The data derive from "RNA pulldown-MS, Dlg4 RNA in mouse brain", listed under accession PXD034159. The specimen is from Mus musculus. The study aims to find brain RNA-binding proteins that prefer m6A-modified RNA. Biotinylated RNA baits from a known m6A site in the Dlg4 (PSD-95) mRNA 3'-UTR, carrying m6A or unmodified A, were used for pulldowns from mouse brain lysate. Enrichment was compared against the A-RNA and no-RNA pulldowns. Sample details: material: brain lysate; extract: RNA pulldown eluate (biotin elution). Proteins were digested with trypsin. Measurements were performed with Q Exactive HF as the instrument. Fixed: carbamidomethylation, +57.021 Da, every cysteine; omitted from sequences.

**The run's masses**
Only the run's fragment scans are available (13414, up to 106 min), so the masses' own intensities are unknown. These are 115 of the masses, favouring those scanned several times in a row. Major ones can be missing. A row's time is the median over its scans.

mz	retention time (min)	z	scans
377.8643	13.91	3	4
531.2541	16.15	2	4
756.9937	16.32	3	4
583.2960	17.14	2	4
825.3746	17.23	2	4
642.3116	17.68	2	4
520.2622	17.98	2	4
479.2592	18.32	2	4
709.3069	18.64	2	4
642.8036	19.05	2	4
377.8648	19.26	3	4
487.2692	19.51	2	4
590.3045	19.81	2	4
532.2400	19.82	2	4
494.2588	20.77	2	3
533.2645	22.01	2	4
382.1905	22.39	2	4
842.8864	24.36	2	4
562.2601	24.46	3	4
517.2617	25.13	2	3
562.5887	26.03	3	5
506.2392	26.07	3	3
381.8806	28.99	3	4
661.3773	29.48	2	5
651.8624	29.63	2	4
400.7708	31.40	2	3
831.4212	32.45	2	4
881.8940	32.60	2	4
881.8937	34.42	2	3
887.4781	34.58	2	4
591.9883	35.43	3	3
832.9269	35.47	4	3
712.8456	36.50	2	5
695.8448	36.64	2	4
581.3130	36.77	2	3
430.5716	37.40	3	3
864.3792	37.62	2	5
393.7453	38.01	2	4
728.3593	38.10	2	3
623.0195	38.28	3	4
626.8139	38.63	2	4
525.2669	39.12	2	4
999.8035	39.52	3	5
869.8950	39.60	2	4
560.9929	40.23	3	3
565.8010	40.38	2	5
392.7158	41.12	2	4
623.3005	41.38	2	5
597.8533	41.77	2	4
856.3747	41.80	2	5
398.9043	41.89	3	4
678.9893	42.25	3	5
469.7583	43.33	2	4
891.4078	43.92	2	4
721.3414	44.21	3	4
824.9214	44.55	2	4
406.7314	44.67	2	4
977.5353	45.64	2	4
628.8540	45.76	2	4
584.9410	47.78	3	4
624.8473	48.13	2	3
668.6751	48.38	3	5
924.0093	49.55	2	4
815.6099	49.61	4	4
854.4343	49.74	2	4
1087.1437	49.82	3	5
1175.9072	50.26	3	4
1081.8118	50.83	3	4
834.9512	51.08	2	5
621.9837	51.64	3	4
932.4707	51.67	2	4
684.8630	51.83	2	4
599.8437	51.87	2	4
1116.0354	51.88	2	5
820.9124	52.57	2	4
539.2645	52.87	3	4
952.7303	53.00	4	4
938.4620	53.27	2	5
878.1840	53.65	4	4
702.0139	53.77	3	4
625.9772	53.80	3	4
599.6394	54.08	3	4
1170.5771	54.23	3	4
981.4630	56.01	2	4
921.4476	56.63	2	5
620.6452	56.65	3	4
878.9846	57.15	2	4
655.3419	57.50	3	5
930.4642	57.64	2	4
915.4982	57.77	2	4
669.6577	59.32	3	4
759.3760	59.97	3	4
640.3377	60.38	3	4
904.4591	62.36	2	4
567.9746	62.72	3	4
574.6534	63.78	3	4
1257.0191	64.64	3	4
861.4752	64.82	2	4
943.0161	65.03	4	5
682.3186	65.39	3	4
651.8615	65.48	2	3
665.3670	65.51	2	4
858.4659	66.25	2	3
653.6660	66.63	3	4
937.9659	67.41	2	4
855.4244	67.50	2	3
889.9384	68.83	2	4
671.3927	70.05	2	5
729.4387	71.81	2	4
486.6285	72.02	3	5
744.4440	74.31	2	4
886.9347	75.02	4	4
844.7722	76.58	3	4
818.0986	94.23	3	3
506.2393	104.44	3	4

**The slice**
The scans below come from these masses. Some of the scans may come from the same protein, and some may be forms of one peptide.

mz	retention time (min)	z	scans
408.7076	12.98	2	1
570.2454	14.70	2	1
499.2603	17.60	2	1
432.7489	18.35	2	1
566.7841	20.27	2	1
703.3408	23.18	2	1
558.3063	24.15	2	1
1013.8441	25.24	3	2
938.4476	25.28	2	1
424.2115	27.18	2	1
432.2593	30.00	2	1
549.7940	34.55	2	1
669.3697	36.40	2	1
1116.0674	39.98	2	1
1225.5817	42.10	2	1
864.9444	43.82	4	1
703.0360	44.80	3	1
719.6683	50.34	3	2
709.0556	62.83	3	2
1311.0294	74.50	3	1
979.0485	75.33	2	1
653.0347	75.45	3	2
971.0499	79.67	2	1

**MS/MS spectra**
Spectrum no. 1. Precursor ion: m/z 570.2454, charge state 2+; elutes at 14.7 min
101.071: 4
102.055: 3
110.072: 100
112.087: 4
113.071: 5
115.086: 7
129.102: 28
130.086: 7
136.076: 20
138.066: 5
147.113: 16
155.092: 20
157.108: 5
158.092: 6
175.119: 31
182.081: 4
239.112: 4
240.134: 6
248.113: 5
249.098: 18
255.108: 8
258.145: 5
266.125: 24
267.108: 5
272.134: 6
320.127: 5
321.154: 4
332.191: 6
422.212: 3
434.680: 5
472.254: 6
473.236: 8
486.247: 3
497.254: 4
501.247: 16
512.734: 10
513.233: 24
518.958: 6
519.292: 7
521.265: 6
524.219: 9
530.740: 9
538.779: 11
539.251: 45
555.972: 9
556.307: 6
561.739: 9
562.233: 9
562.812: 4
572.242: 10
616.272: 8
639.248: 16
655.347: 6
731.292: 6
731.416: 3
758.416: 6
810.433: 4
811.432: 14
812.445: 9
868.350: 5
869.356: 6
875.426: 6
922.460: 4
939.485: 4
Sequence: DRHDDYYR, probability 0.99
Protein: Cleavage and polyadenylation specificity factor subunit 6 (Cpsf6, Q6NVF9)
Fragment ions: imm H 110.072, y1 175.119, imm Y 136.076, y3 501.247, b5 639.248, y7^2 512.734, p-NH3^2 561.739, b4 524.219, b2-NH3 255.108, y4 616.272, y5 731.292, b2 272.134, y1-NH3 158.092, y6 868.350, y6^2 434.680, b5^2 320.127, y1-H2O 157.108, imm R-NH3 112.087, y2-NH3 321.154

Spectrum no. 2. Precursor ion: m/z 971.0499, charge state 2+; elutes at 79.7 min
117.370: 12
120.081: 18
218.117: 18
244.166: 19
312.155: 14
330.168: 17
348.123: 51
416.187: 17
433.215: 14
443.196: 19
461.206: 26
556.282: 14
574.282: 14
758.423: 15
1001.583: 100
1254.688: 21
Sequence: ISEMLLGPVPPGFVFLPK, probability 0.90
Protein: tRNA-dihydrouridine(47) synthase [NAD(P)(+)]-like (Dus3l, Q91XI1)
Fragment ions: y9 1001.583, internal SEM 348.123, b4 461.206, b4-H2O 443.196, y2 244.166, imm F 120.081, b3 330.168, b5-H2O 556.282, a4 433.215, b3-H2O 312.155

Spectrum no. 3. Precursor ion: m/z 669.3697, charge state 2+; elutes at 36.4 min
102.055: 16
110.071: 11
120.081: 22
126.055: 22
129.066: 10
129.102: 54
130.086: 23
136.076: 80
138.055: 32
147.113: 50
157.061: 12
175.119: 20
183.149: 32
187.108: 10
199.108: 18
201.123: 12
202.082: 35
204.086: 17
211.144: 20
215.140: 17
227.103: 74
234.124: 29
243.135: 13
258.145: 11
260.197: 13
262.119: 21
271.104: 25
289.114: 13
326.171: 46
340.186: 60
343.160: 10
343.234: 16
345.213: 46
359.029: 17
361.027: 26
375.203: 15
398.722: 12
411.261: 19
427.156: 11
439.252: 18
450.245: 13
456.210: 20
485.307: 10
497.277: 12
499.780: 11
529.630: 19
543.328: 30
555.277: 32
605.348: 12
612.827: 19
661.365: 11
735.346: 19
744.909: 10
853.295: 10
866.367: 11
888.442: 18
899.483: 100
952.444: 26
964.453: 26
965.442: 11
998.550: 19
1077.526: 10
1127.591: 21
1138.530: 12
Sequence: LPEVPTQEVPTK, probability 0.99
Protein: Centrosomal protein of 170 kDa protein B (Cep170b, Q80U49)
Fragment ions: y8 899.483, b3 340.186, y1-H2O 129.102, y1 147.113, y3 345.213, internal PEV 326.171, a2 183.149, internal PTQEV 555.277, y1-NH3 130.086, y10 1127.591, b2 211.144, internal PTQE 456.210, a4 411.261, y9 998.550, y11^2 612.827, b4 439.252, imm E 102.055, y8^2 450.245, y9^2 499.780
Probable co-eluting peptide: NFITQGPYENR [z=2] - y1 175.119, b2 262.119, b3 375.203, y6 735.346, y8 964.453, y9 1077.526

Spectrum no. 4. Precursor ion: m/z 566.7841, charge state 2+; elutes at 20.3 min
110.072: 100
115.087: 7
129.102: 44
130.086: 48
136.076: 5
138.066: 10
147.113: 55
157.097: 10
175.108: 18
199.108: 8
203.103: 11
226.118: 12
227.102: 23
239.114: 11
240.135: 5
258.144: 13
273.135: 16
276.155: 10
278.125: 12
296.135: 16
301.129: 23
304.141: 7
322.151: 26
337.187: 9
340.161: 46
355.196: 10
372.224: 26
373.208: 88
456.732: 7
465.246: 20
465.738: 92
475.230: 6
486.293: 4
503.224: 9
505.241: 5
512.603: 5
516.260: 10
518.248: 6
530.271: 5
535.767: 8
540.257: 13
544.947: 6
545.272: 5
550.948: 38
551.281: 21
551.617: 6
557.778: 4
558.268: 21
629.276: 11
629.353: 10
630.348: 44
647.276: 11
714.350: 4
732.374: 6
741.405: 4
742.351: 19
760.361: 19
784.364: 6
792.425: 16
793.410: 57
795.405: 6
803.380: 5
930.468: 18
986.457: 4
Sequence: KDGDSRTPEK, probability 0.90
Protein: Muscular LMNA-interacting protein (Mlip, Q5FW52)
Fragment ions: y3 373.208, y1 147.113, y1-NH3 130.086, y1-H2O 129.102, y5 630.348, b2-NH3 227.102, p-NH3^2 558.268, b7-H2O 742.351, b7 760.361, y2-H2O 258.144, b2-H2O 226.118, y3-H2O 355.196, y2 276.155, b9 986.457, p-H2O^2 557.778
Probable co-eluting peptide: TTHYGSLPQK [z=2] - b2 203.103, b3 340.161, y3 372.224, b4 503.224, b6 647.276, y7 792.425

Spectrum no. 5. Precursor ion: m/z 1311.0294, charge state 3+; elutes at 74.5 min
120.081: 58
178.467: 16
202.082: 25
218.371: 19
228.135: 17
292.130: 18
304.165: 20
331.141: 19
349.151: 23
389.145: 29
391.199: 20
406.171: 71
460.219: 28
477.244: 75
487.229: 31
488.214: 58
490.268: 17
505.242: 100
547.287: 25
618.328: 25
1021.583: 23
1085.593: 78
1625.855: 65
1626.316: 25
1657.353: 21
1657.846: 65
Sequence: NSFGVIPSTPLAIHTPLM(ox)PNQSIDVSLPLNTLGPVM(ox)K, probability 0.60
Protein: AP-2 complex subunit beta (Ap2b1, Q9DBG3), if the peptide is right
Fragment ions: b5 505.242, y10 1085.593, a5 477.244, b4 406.171, y31^2+i 1657.846, b5-NH3 488.214, imm F 120.081, b5-H2O 487.229, b4-NH3 389.145, b6 618.328, b2 202.082, y5 547.287, b3 349.151, y31^2 1657.353, internal SFGV 391.199, internal FGV 304.165, b3-H2O 331.141, internal SFG 292.130, y4 490.268, internal LN 228.135

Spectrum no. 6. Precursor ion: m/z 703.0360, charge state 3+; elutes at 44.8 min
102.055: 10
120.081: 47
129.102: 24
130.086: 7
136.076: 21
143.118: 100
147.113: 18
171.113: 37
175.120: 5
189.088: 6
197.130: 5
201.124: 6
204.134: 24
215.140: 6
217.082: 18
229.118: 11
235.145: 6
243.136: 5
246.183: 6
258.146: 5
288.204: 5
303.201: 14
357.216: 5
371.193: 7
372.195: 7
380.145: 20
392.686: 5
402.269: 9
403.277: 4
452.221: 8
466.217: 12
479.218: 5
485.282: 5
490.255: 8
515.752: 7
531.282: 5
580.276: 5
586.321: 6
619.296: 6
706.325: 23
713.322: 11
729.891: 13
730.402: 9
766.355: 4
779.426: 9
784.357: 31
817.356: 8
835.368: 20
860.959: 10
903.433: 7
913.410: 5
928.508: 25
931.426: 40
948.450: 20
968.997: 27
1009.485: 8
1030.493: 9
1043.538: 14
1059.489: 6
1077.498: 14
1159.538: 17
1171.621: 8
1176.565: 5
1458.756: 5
Sequence: AVSEYVSSIKDPSNLDVVGK, probability 0.99
Protein: Constitutive coactivator of PPAR-gamma-like protein 2 (Fam120c, Q8C3F2)
Fragment ions: a2 143.118, b2 171.113, y18^2 968.997, y9 928.508, y1-H2O 129.102, y2 204.134, imm Y 136.076, internal SEY 380.145, internal SE 217.082, y1 147.113, y3 303.201, y10 1043.538, y14^2 729.891, internal LD 229.118, imm E 102.055, y16^2 860.959, y15^2 779.426, y4 402.269, y11 1171.621, y1-NH3 130.086, internal DVVG 371.193, internal SE-CO 189.088, y11^2 586.321, internal SI 201.124, b3 258.146

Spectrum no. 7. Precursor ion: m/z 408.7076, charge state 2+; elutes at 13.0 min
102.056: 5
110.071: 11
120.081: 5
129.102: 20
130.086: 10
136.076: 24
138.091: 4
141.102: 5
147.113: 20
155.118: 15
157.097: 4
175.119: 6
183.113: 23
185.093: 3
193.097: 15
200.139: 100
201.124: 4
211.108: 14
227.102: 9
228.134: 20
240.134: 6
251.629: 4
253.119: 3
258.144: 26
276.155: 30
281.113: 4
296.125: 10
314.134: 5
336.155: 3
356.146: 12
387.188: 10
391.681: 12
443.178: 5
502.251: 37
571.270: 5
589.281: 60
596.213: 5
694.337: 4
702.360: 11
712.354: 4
Sequence: NLSPEEK, probability 0.99
Protein: Transcription factor A, mitochondrial (Tfam, P40630) (or a close relative)
Fragment ions: a2 200.139, y5 589.281, y4 502.251, y2 276.155, y2-H2O 258.144, internal LS-H2O 183.113, y1 147.113, y1-H2O 129.102, b2 228.134, b2-NH3 211.108, internal PEE 356.146, y6 702.360, y3-H2O 387.188, y1-NH3 130.086, internal SPE-H2O 296.125, internal PE 227.102, y5-H2O 571.270, internal SPE 314.134, imm E 102.056, internal SPEE 443.178, y4^2 251.629, internal LS 201.124, internal SP-CO 157.097, internal SP 185.093

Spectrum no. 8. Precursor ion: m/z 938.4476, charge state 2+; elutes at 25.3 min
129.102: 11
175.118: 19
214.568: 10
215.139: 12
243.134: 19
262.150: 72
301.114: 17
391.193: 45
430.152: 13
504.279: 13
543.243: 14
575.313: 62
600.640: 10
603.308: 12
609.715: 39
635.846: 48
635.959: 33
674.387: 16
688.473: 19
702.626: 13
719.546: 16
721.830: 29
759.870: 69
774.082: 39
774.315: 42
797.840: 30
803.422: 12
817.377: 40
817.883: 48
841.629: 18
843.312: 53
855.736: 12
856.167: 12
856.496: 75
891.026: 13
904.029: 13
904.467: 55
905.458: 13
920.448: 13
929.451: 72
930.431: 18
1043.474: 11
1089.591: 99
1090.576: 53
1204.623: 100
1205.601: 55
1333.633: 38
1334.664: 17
Sequence: LEDGQEN(deam)GKTEVAIESR, probability 0.95
Protein: tRNA-dihydrouridine(47) synthase [NAD(P)(+)]-like (Dus3l, Q91XI1)
Fragment ions: y11 1204.623, y10 1089.591, y2 262.150, p-H2O^2 929.451, y14^2 759.870, y5 575.313, y8 904.467, y15^2+i 817.883, y3 391.193, y15^2 817.377, y12 1333.633, y1 175.118, b2 243.134, internal DGQ 301.114, y6 674.387, b5 543.243, y4 504.279, y7 803.422, a2 215.139

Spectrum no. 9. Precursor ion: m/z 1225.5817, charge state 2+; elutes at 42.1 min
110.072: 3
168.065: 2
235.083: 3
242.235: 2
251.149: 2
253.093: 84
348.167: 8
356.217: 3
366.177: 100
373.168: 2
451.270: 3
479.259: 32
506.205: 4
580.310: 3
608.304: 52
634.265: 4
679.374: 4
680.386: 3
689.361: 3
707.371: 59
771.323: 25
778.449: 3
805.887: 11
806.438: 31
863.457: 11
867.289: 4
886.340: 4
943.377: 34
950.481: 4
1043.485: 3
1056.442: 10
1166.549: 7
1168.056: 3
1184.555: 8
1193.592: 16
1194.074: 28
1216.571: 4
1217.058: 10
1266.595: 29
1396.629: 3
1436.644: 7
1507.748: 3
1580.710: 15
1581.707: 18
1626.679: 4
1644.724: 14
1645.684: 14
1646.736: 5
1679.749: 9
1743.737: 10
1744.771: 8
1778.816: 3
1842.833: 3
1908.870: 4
Sequence: DHIIEVVGSSM(ox)PLIGDHQDEDK, probability 0.99
Protein: Synapsin-1 (Syn1, O88935)
Fragment ions: b3 366.177, b2 253.093, b6 707.371, b5 608.304, y8 943.377, b4 479.259, b7 806.438, y11 1266.595, y6 771.323, y15-CH4SO+i 1581.707, y15-CH4SO 1580.710, y15 1644.724, b8 863.457, y9 1056.442, p-NH3^2 1217.058, b3-H2O 348.167, b11 1184.555, b11-H2O 1166.549, p-H2O^2 1216.571, a6 679.374, y5 634.265, y4 506.205, y7 886.340, b9 950.481, y15-H2O 1626.679, y21^2 1168.056, b6-H2O 689.361, y12-NH3 1396.629, internal IIE 356.217, imm H 110.072, a5 580.310, y17 1842.833, b2-H2O 235.083, y3-H2O 373.168, internal HI 251.149

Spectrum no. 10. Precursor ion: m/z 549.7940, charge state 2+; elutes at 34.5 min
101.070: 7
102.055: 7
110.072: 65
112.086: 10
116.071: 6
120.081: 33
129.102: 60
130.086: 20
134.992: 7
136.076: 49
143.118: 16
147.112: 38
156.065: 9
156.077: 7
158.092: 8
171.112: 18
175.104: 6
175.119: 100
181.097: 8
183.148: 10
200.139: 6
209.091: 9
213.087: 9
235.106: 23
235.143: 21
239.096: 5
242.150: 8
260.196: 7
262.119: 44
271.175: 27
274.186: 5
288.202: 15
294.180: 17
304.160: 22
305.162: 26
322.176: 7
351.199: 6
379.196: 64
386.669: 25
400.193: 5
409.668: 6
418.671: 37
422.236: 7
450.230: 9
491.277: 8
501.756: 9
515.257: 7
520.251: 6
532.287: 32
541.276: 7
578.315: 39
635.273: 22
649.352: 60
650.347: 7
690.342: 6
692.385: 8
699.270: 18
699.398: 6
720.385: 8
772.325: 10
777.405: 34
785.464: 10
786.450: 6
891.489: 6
Sequence: (pyro)-QPLGAASGSSLK, probability 0.99
Protein: Nuclear receptor coactivator 5 (Ncoa5, Q91W39)
Fragment ions: b4 379.196, y7 649.352, y1-H2O 129.102, y6 578.315, y1 147.112, y9 777.405, b3-H2O 304.160, y1-NH3 130.086, a3 294.180, b2 209.091, b5 450.230, y8 720.385, internal LGA 242.150, a2 181.097, y5 491.277, y2 260.196, p-NH3^2 541.276, b3 322.176, a5 422.236, imm Q 101.070, a4 351.199

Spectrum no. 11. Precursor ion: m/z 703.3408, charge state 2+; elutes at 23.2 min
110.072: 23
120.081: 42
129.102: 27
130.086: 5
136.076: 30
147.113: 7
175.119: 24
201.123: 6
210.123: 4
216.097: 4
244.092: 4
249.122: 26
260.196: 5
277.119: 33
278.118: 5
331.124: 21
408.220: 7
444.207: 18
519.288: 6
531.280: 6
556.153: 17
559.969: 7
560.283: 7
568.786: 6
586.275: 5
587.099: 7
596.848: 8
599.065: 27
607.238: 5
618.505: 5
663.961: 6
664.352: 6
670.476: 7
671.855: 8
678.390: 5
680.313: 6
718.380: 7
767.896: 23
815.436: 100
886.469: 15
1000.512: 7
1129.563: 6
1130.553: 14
Sequence: FEENAPAQSTGVR, probability 0.99
Protein: [F-actin]-monooxygenase MICAL3 (Mical3, Q8CJ19)
Fragment ions: y8 815.436, imm F 120.081, b2 277.119, a2 249.122, y1 175.119, y9 886.469, y10 1000.512, y8^2 408.220, y7 718.380, y11 1129.563, y5 519.288, internal QS 216.097, internal EN 244.092

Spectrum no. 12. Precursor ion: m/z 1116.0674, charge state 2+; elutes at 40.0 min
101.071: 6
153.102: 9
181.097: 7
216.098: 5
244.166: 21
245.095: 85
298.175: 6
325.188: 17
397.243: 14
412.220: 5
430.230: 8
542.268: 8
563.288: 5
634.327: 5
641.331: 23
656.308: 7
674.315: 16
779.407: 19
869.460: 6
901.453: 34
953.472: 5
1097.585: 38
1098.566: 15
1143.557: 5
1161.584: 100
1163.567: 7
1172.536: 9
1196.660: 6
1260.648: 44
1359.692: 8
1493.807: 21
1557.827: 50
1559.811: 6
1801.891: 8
Sequence: LTQSPM(ox)PTVVPETTVAM(ox)ATPK, probability 0.90
Protein: tRNA-dihydrouridine(47) synthase [NAD(P)(+)]-like (Dus3l, Q91XI1)
Fragment ions: y11 1161.584, internal PM(ox) 245.095, y15 1557.827, y12 1260.648, y11-CH4SO 1097.585, y17^2 901.453, internal PM(ox)PTVV 641.331, y2 244.166, y15^2 779.407, b3-H2O 325.188, b6 674.315, internal PTVV 397.243, internal PM(ox)PTV 542.268, y13 1359.692, b4 430.230, y17 1801.891, b6-H2O 656.308, imm Q 101.071, y17-CH4SO^2 869.460, internal PTV 298.175, b9-H2O 953.472, y11-H2O 1143.557, y6 634.327, y5 563.288, b4-H2O 412.220, internal QS 216.098

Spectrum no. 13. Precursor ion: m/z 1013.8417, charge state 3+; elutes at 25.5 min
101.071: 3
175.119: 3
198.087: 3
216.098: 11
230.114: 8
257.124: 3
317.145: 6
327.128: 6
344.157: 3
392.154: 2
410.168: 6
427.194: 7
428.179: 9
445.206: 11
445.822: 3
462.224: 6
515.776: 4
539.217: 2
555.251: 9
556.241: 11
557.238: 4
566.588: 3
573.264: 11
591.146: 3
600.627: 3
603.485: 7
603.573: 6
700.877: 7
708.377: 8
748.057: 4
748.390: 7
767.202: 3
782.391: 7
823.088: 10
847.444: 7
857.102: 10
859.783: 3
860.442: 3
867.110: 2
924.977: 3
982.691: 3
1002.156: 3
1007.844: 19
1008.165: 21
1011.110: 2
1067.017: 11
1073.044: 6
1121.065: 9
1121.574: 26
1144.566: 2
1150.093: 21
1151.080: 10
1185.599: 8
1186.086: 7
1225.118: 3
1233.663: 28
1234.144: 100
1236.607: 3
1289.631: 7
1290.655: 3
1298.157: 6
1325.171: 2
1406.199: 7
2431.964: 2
Sequence: QTSQQPAGPPAQQ(deam)RPPPQGGPPQPGPGPQR, probability 0.80; or QTSQQPAGPPAQQRPPPQ(deam)GGPPQPGPGPQR, probability 0.10; or QTSQQPAGPPAQ(deam)QRPPPQGGPPQPGPGPQR, probability 0.05
The site of the modification is ambiguous.
Protein: Synapsin-1 (Syn1, O88935)
Fragment ions (first sequence): y25^2 1234.144, y22^2 1121.574, p-NH3^3 1008.165, y23^2 1150.093, p-H2O^3 1007.844, b4 445.206, b5-NH3 556.241, internal SQ 216.098, b5 573.264, b5-H2O 555.251, b4-NH3 428.179, y24^2 1185.599, b2 230.114, y7 708.377, y16^2 782.391, y26-NH3^2 1289.631, b4-H2O 427.194, y21^2 1073.044, y26^2 1298.157, b3 317.145, y10^2 515.776, internal QQ 257.124, internal SQ-H2O 198.087, y18^2 924.977, y1 175.119, y17^2 860.442, internal SQQ 344.157, a1 101.071, y12 1144.566

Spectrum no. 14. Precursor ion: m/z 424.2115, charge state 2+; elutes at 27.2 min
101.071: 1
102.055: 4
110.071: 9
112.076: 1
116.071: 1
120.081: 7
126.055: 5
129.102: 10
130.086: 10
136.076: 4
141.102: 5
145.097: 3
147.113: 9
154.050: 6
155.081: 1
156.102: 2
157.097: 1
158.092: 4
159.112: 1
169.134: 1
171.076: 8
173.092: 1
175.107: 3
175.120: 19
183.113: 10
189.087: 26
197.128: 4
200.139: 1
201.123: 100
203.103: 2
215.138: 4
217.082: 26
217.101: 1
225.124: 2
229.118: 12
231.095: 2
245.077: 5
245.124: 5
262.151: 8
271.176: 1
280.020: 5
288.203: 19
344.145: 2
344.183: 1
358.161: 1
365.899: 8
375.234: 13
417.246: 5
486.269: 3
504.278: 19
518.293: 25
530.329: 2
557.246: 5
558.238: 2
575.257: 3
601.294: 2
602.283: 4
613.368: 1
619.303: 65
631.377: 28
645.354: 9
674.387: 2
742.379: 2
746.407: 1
Sequence: DLDELSR, probability 0.99
Protein: Matrin-3 (Matr3, Q8K310)
Fragment ions: a2 201.123, y5 619.303, internal DE-CO 217.082, y4 504.278, y1 175.120, y3 375.234, b2 229.118, y2 262.151, internal DE 245.077, y2-NH3 245.124, y1-NH3 158.092, y5-NH3 602.283, imm E 102.055, y4-H2O 486.269, y5-H2O 601.294, b3 344.145, internal LDE 358.161

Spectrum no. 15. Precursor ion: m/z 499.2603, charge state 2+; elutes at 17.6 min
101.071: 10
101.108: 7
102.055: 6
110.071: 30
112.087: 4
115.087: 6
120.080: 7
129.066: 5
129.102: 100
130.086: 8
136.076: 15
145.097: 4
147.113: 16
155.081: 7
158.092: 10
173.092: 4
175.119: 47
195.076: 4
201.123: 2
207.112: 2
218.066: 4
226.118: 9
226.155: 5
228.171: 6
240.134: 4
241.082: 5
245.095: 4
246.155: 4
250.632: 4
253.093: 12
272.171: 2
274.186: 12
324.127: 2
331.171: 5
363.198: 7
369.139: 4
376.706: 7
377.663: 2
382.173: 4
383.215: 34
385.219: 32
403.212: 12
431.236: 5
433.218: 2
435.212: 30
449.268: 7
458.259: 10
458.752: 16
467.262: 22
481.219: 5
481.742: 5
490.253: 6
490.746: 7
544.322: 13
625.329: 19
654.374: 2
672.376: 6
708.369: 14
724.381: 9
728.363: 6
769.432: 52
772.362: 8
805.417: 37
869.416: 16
Sequence: KPM(ox)SSYLR, probability 0.99
Protein: Transcription factor A, mitochondrial (Tfam, P40630)
Fragment ions: y1 175.119, y7-CH4SO 805.417, y7^2 435.212, p-CH4SO^2 467.262, y5 625.329, y7 869.416, imm Y 136.076, y6-CH4SO 708.369, y7-CH4SO^2 403.212, y1-NH3 158.092, y6 772.362, a1 101.108, p-NH3^2 490.746, p-H2O^2 490.253, b2 226.155, imm R-NH3 112.087

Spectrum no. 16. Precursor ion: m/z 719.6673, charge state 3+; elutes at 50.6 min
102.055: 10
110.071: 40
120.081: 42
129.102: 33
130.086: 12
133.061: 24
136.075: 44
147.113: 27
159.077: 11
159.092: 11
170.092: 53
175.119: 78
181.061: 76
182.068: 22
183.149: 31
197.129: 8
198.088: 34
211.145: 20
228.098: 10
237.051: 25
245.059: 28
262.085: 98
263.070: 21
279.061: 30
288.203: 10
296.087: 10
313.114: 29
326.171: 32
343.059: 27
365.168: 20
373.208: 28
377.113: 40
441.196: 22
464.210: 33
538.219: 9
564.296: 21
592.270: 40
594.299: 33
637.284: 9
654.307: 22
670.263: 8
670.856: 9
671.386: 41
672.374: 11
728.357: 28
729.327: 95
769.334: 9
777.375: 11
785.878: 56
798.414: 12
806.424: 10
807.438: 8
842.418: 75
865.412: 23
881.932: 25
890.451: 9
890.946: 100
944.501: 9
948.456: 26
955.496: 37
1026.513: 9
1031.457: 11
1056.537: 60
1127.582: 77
Sequence: unassigned

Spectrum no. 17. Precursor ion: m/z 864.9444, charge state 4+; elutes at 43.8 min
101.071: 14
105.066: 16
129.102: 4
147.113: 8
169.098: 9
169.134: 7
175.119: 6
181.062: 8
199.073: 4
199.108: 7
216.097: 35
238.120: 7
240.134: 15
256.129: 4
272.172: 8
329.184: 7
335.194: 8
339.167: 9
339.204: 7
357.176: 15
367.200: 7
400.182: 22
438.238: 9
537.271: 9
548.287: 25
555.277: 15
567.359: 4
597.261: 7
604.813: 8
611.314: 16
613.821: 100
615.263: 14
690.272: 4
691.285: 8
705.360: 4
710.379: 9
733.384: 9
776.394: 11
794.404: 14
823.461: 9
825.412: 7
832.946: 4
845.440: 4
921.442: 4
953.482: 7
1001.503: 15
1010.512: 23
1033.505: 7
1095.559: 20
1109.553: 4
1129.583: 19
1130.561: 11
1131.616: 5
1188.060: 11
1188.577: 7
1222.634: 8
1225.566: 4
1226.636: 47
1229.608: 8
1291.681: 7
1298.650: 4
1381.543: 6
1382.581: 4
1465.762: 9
Sequence: SQPSSQPLQSGQVLPSATPTPAAPPTSQQELQAK, probability 0.90
Protein: Nuclear receptor coactivator 5 (Ncoa5, Q91W39)
Fragment ions: y11^2 613.821, y11 1226.636, b2 216.097, y20^2 1010.512, b4 400.182, y10 1129.583, internal PLQSGQ 611.314, internal PAA 240.134, internal PSATPT 555.277, internal PSAT 357.176, imm Q 101.071, internal PA 169.098, y14 1465.762, y14^2 733.384, y11-H2O^2 604.813, y1 147.113, b8 825.412, y3-NH3 329.184, internal QPL 339.204, internal PTPA 367.200, internal TP 199.108, b6-H2O 597.261, internal PSA-H2O 238.120, y1-H2O 129.102, b2-NH3 199.073, internal PSA 256.129

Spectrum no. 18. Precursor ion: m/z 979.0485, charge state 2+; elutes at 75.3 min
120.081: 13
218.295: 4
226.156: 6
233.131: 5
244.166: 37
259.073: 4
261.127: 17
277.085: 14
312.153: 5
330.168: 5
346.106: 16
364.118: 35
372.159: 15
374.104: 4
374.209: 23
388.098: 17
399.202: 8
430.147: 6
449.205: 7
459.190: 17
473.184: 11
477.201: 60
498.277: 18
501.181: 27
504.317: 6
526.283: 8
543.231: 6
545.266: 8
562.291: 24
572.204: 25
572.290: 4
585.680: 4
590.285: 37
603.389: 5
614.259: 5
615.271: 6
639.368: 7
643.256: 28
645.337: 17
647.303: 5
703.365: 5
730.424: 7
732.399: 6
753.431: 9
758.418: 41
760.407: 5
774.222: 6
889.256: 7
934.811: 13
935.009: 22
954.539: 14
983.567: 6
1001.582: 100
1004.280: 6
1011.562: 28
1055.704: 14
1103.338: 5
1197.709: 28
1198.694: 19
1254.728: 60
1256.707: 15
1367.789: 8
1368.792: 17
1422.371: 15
Compared with scan 2, the neutral mass is about 16.00 Da heavier. Shared peaks include scan 2's b3, y2 and y9. Moved by the same mass: that scan's b4 to 477.201.
Sequence: ISEM(ox)LLGPVPPGFVFLPK, probability 0.99
Protein: tRNA-dihydrouridine(47) synthase [NAD(P)(+)]-like (Dus3l, Q91XI1)
Fragment ions: y9 1001.582, b4 477.201, y12 1254.728, b5 590.285, y2 244.166, internal SEM(ox) 364.118, y11 1197.709, a5 562.291, internal M(ox)LL 374.209, internal PPGFVF 645.337, b4-H2O 459.190, internal SEM(ox)-H2O 346.106, imm F 120.081, internal PPGF 399.202, y13 1367.789, a4 449.205, b6-CH4SO 639.368, y4 504.317, y2-H2O 226.156, b3 330.168, b6 703.365, b3-H2O 312.153, y5 603.389

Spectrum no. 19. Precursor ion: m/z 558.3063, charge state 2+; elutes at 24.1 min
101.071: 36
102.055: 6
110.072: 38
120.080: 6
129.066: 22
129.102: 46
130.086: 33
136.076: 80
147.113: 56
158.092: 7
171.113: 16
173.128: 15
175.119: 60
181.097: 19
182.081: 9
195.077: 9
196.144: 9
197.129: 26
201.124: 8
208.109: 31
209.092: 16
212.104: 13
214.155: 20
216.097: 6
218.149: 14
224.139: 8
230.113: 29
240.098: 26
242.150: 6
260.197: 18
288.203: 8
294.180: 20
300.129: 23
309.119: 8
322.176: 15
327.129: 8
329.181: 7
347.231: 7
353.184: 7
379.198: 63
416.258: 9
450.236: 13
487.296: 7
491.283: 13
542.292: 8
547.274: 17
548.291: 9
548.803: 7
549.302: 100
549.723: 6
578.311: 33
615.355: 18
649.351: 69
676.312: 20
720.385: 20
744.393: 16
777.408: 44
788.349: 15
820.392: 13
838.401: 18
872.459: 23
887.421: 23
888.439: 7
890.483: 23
Against scan 10, the neutral mass is about 17.02 Da heavier. Recurring here: that scan's y1, y2, y5, y6, y7, y8 and y9.
Sequence: QPLGAASGSSLK, probability 0.99
Protein: Nuclear receptor coactivator 5 (Ncoa5, Q91W39)
Fragment ions: p-H2O^2 549.302, y7 649.351, b4-NH3 379.198, y1 147.113, y1-H2O 129.102, y9 777.408, a1 101.071, y6 578.311, y1-NH3 130.086, b2-H2O 208.109, internal AAS 230.113, y10 890.483, internal GA 129.066, y8 720.385, y2 260.197, b10-H2O 838.401, internal LG 171.113, b2-NH3 209.092, internal SL-CO 173.128, b3-NH3 322.176, y5 491.283, internal AAS-H2O 212.104, b5-NH3 450.236, internal SL 201.124, y3 347.231, internal ASG 216.097, internal LGA 242.150

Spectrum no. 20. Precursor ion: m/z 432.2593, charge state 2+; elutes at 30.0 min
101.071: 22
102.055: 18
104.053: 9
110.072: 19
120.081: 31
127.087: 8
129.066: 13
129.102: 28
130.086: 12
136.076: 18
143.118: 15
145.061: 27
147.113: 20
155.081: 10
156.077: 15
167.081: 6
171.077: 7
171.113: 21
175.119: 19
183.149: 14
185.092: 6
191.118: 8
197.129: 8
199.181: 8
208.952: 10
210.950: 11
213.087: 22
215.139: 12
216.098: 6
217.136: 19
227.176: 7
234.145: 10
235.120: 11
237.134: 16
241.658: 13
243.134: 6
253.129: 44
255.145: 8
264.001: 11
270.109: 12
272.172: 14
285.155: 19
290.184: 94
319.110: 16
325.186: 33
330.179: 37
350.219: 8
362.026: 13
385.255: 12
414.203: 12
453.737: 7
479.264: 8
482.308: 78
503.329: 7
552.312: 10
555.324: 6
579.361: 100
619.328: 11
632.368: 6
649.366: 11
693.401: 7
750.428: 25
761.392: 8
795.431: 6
Sequence: LGNPPLPR, probability 0.99
Protein: Constitutive coactivator of PPAR-gamma-like protein 2 (Fam120c, Q8C3F2)
Fragment ions: y5 579.361, y5^2 290.184, y4 482.308, y7 750.428, b2 171.113, b3 285.155, y1 175.119, a2 143.118, y2 272.172, y4^2 241.658, y3 385.255, b5 479.264, y2-NH3 255.145, y6 693.401

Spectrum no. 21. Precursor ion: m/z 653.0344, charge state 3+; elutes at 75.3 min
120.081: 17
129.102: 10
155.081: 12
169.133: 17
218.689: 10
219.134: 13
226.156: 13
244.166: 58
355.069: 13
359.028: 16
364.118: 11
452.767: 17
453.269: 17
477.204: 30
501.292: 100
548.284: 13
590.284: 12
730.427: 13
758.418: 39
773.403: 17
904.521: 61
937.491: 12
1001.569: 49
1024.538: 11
Same neutral mass as scan 18, in a different charge state and at about the same time. The peaks in common include that scan's b4, b5, y2 and y9.
Sequence: ISEM(ox)LLGPVPPGFVFLPK, probability 0.90
Protein: tRNA-dihydrouridine(47) synthase [NAD(P)(+)]-like (Dus3l, Q91XI1)
Fragment ions: y9^2 501.292, y8 904.521, y2 244.166, y9 1001.569, b4 477.204, y8^2+i 453.269, imm F 120.081, y8^2 452.767, internal PGFVF 548.284, y2-H2O 226.156, b5 590.284, internal GP 155.081, internal SEM(ox) 364.118, y1-H2O 129.102

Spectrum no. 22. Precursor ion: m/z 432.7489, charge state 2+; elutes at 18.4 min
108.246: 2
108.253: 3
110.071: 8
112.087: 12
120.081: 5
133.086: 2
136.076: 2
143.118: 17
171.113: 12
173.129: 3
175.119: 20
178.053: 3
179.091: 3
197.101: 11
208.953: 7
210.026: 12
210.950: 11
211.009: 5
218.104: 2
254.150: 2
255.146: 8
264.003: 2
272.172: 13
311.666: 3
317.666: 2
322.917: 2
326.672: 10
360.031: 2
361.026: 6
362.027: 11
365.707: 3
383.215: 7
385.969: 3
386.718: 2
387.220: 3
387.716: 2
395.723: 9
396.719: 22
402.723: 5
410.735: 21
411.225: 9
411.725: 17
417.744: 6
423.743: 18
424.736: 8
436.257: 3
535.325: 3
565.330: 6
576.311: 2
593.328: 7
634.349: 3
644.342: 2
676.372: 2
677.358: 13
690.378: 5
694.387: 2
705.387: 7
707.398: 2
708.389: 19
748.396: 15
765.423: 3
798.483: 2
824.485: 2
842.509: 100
Sequence: no reliable match

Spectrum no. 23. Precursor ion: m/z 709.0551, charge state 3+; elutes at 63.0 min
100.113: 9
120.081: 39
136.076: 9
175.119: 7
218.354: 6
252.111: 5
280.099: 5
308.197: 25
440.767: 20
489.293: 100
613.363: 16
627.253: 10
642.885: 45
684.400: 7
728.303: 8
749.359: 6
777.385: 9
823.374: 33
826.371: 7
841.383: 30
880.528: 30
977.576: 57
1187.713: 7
Sequence: NHM(ox)DITIPPLPPVAPEVLR, probability 0.99
Protein: Constitutive coactivator of PPAR-gamma-like protein 2 (Fam120c, Q8C3F2)
Fragment ions: y9^2 489.293, y9 977.576, y12^2 642.885, b7-H2O 823.374, b7 841.383, y8 880.528, internal IPP 308.197, y8^2 440.767, y5 613.363, b5 627.253, b7-CH4SO 777.385, b6 728.303, y1 175.119, y11 1187.713, y6 684.400, b2 252.111

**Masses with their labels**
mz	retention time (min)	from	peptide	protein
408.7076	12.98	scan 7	NLSPEEK	Tfam (or a close relative)
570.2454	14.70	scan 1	DRHDDYYR	Cpsf6
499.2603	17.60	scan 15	KPM(ox)SSYLR	Tfam
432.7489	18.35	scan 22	not assigned	-
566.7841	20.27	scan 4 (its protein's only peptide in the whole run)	KDGDSRTPEK	Mlip (rests on one peptide)
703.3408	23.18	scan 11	FEENAPAQSTGVR	Mical3
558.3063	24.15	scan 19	QPLGAASGSSLK	Ncoa5
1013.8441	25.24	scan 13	QTSQQPAGPPAQQ(deam)RPPPQGGPPQPGPGPQR (site uncertain)	Syn1
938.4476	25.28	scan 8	LEDGQEN(deam)GKTEVAIESR	Dus3l
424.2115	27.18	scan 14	DLDELSR	Matr3
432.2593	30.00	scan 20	LGNPPLPR	Fam120c
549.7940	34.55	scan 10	(pyro)-QPLGAASGSSLK	Ncoa5
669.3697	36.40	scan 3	LPEVPTQEVPTK	Cep170b
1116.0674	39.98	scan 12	LTQSPM(ox)PTVVPETTVAM(ox)ATPK	Dus3l
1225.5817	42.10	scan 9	DHIIEVVGSSM(ox)PLIGDHQDEDK	Syn1
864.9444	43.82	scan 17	SQPSSQPLQSGQVLPSATPTPAAPPTSQQELQAK	Ncoa5
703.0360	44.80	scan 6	AVSEYVSSIKDPSNLDVVGK	Fam120c
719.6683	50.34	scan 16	not assigned	-
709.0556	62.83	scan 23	NHM(ox)DITIPPLPPVAPEVLR	Fam120c
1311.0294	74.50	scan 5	NSFGVIPSTPLAIHTPLM(ox)PNQSIDVSLPLNTLGPVM(ox)K (uncertain)	Ap2b1, if the peptide is right
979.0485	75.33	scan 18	ISEM(ox)LLGPVPPGFVFLPK	Dus3l
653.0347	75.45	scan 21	ISEM(ox)LLGPVPPGFVFLPK	Dus3l
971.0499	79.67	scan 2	ISEMLLGPVPPGFVFLPK	Dus3l

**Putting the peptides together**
- Scans 2, 8, 12, 18 and 21: 3 peptides of tRNA-dihydrouridine(47) synthase [NAD(P)(+)]-like (Dus3l, Q91XI1). These scans cover residues 68-84, 224-244 and 613-630 of its 637 residues.
- Scans 6, 20 and 23: 3 peptides of Constitutive coactivator of PPAR-gamma-like protein 2 (Fam120c, Q8C3F2). These scans cover residues 356-375, 422-429 and 586-604 of its 1091 residues.
- Scans 7 and 15: 2 peptides of Transcription factor A, mitochondrial (Tfam, P40630). These scans cover residues 51-58 and 190-196 of its 243 residues. 1 of the peptides could also come from a close relative.
- Scans 9 and 13: 2 peptides of Synapsin-1 (Syn1, O88935). These scans cover residues 382-403 and 447-476 of its 706 residues.
- Scans 10, 17 and 19: 2 peptides of Nuclear receptor coactivator 5 (Ncoa5, Q91W39). These scans cover residues 389-434 of its 579 residues.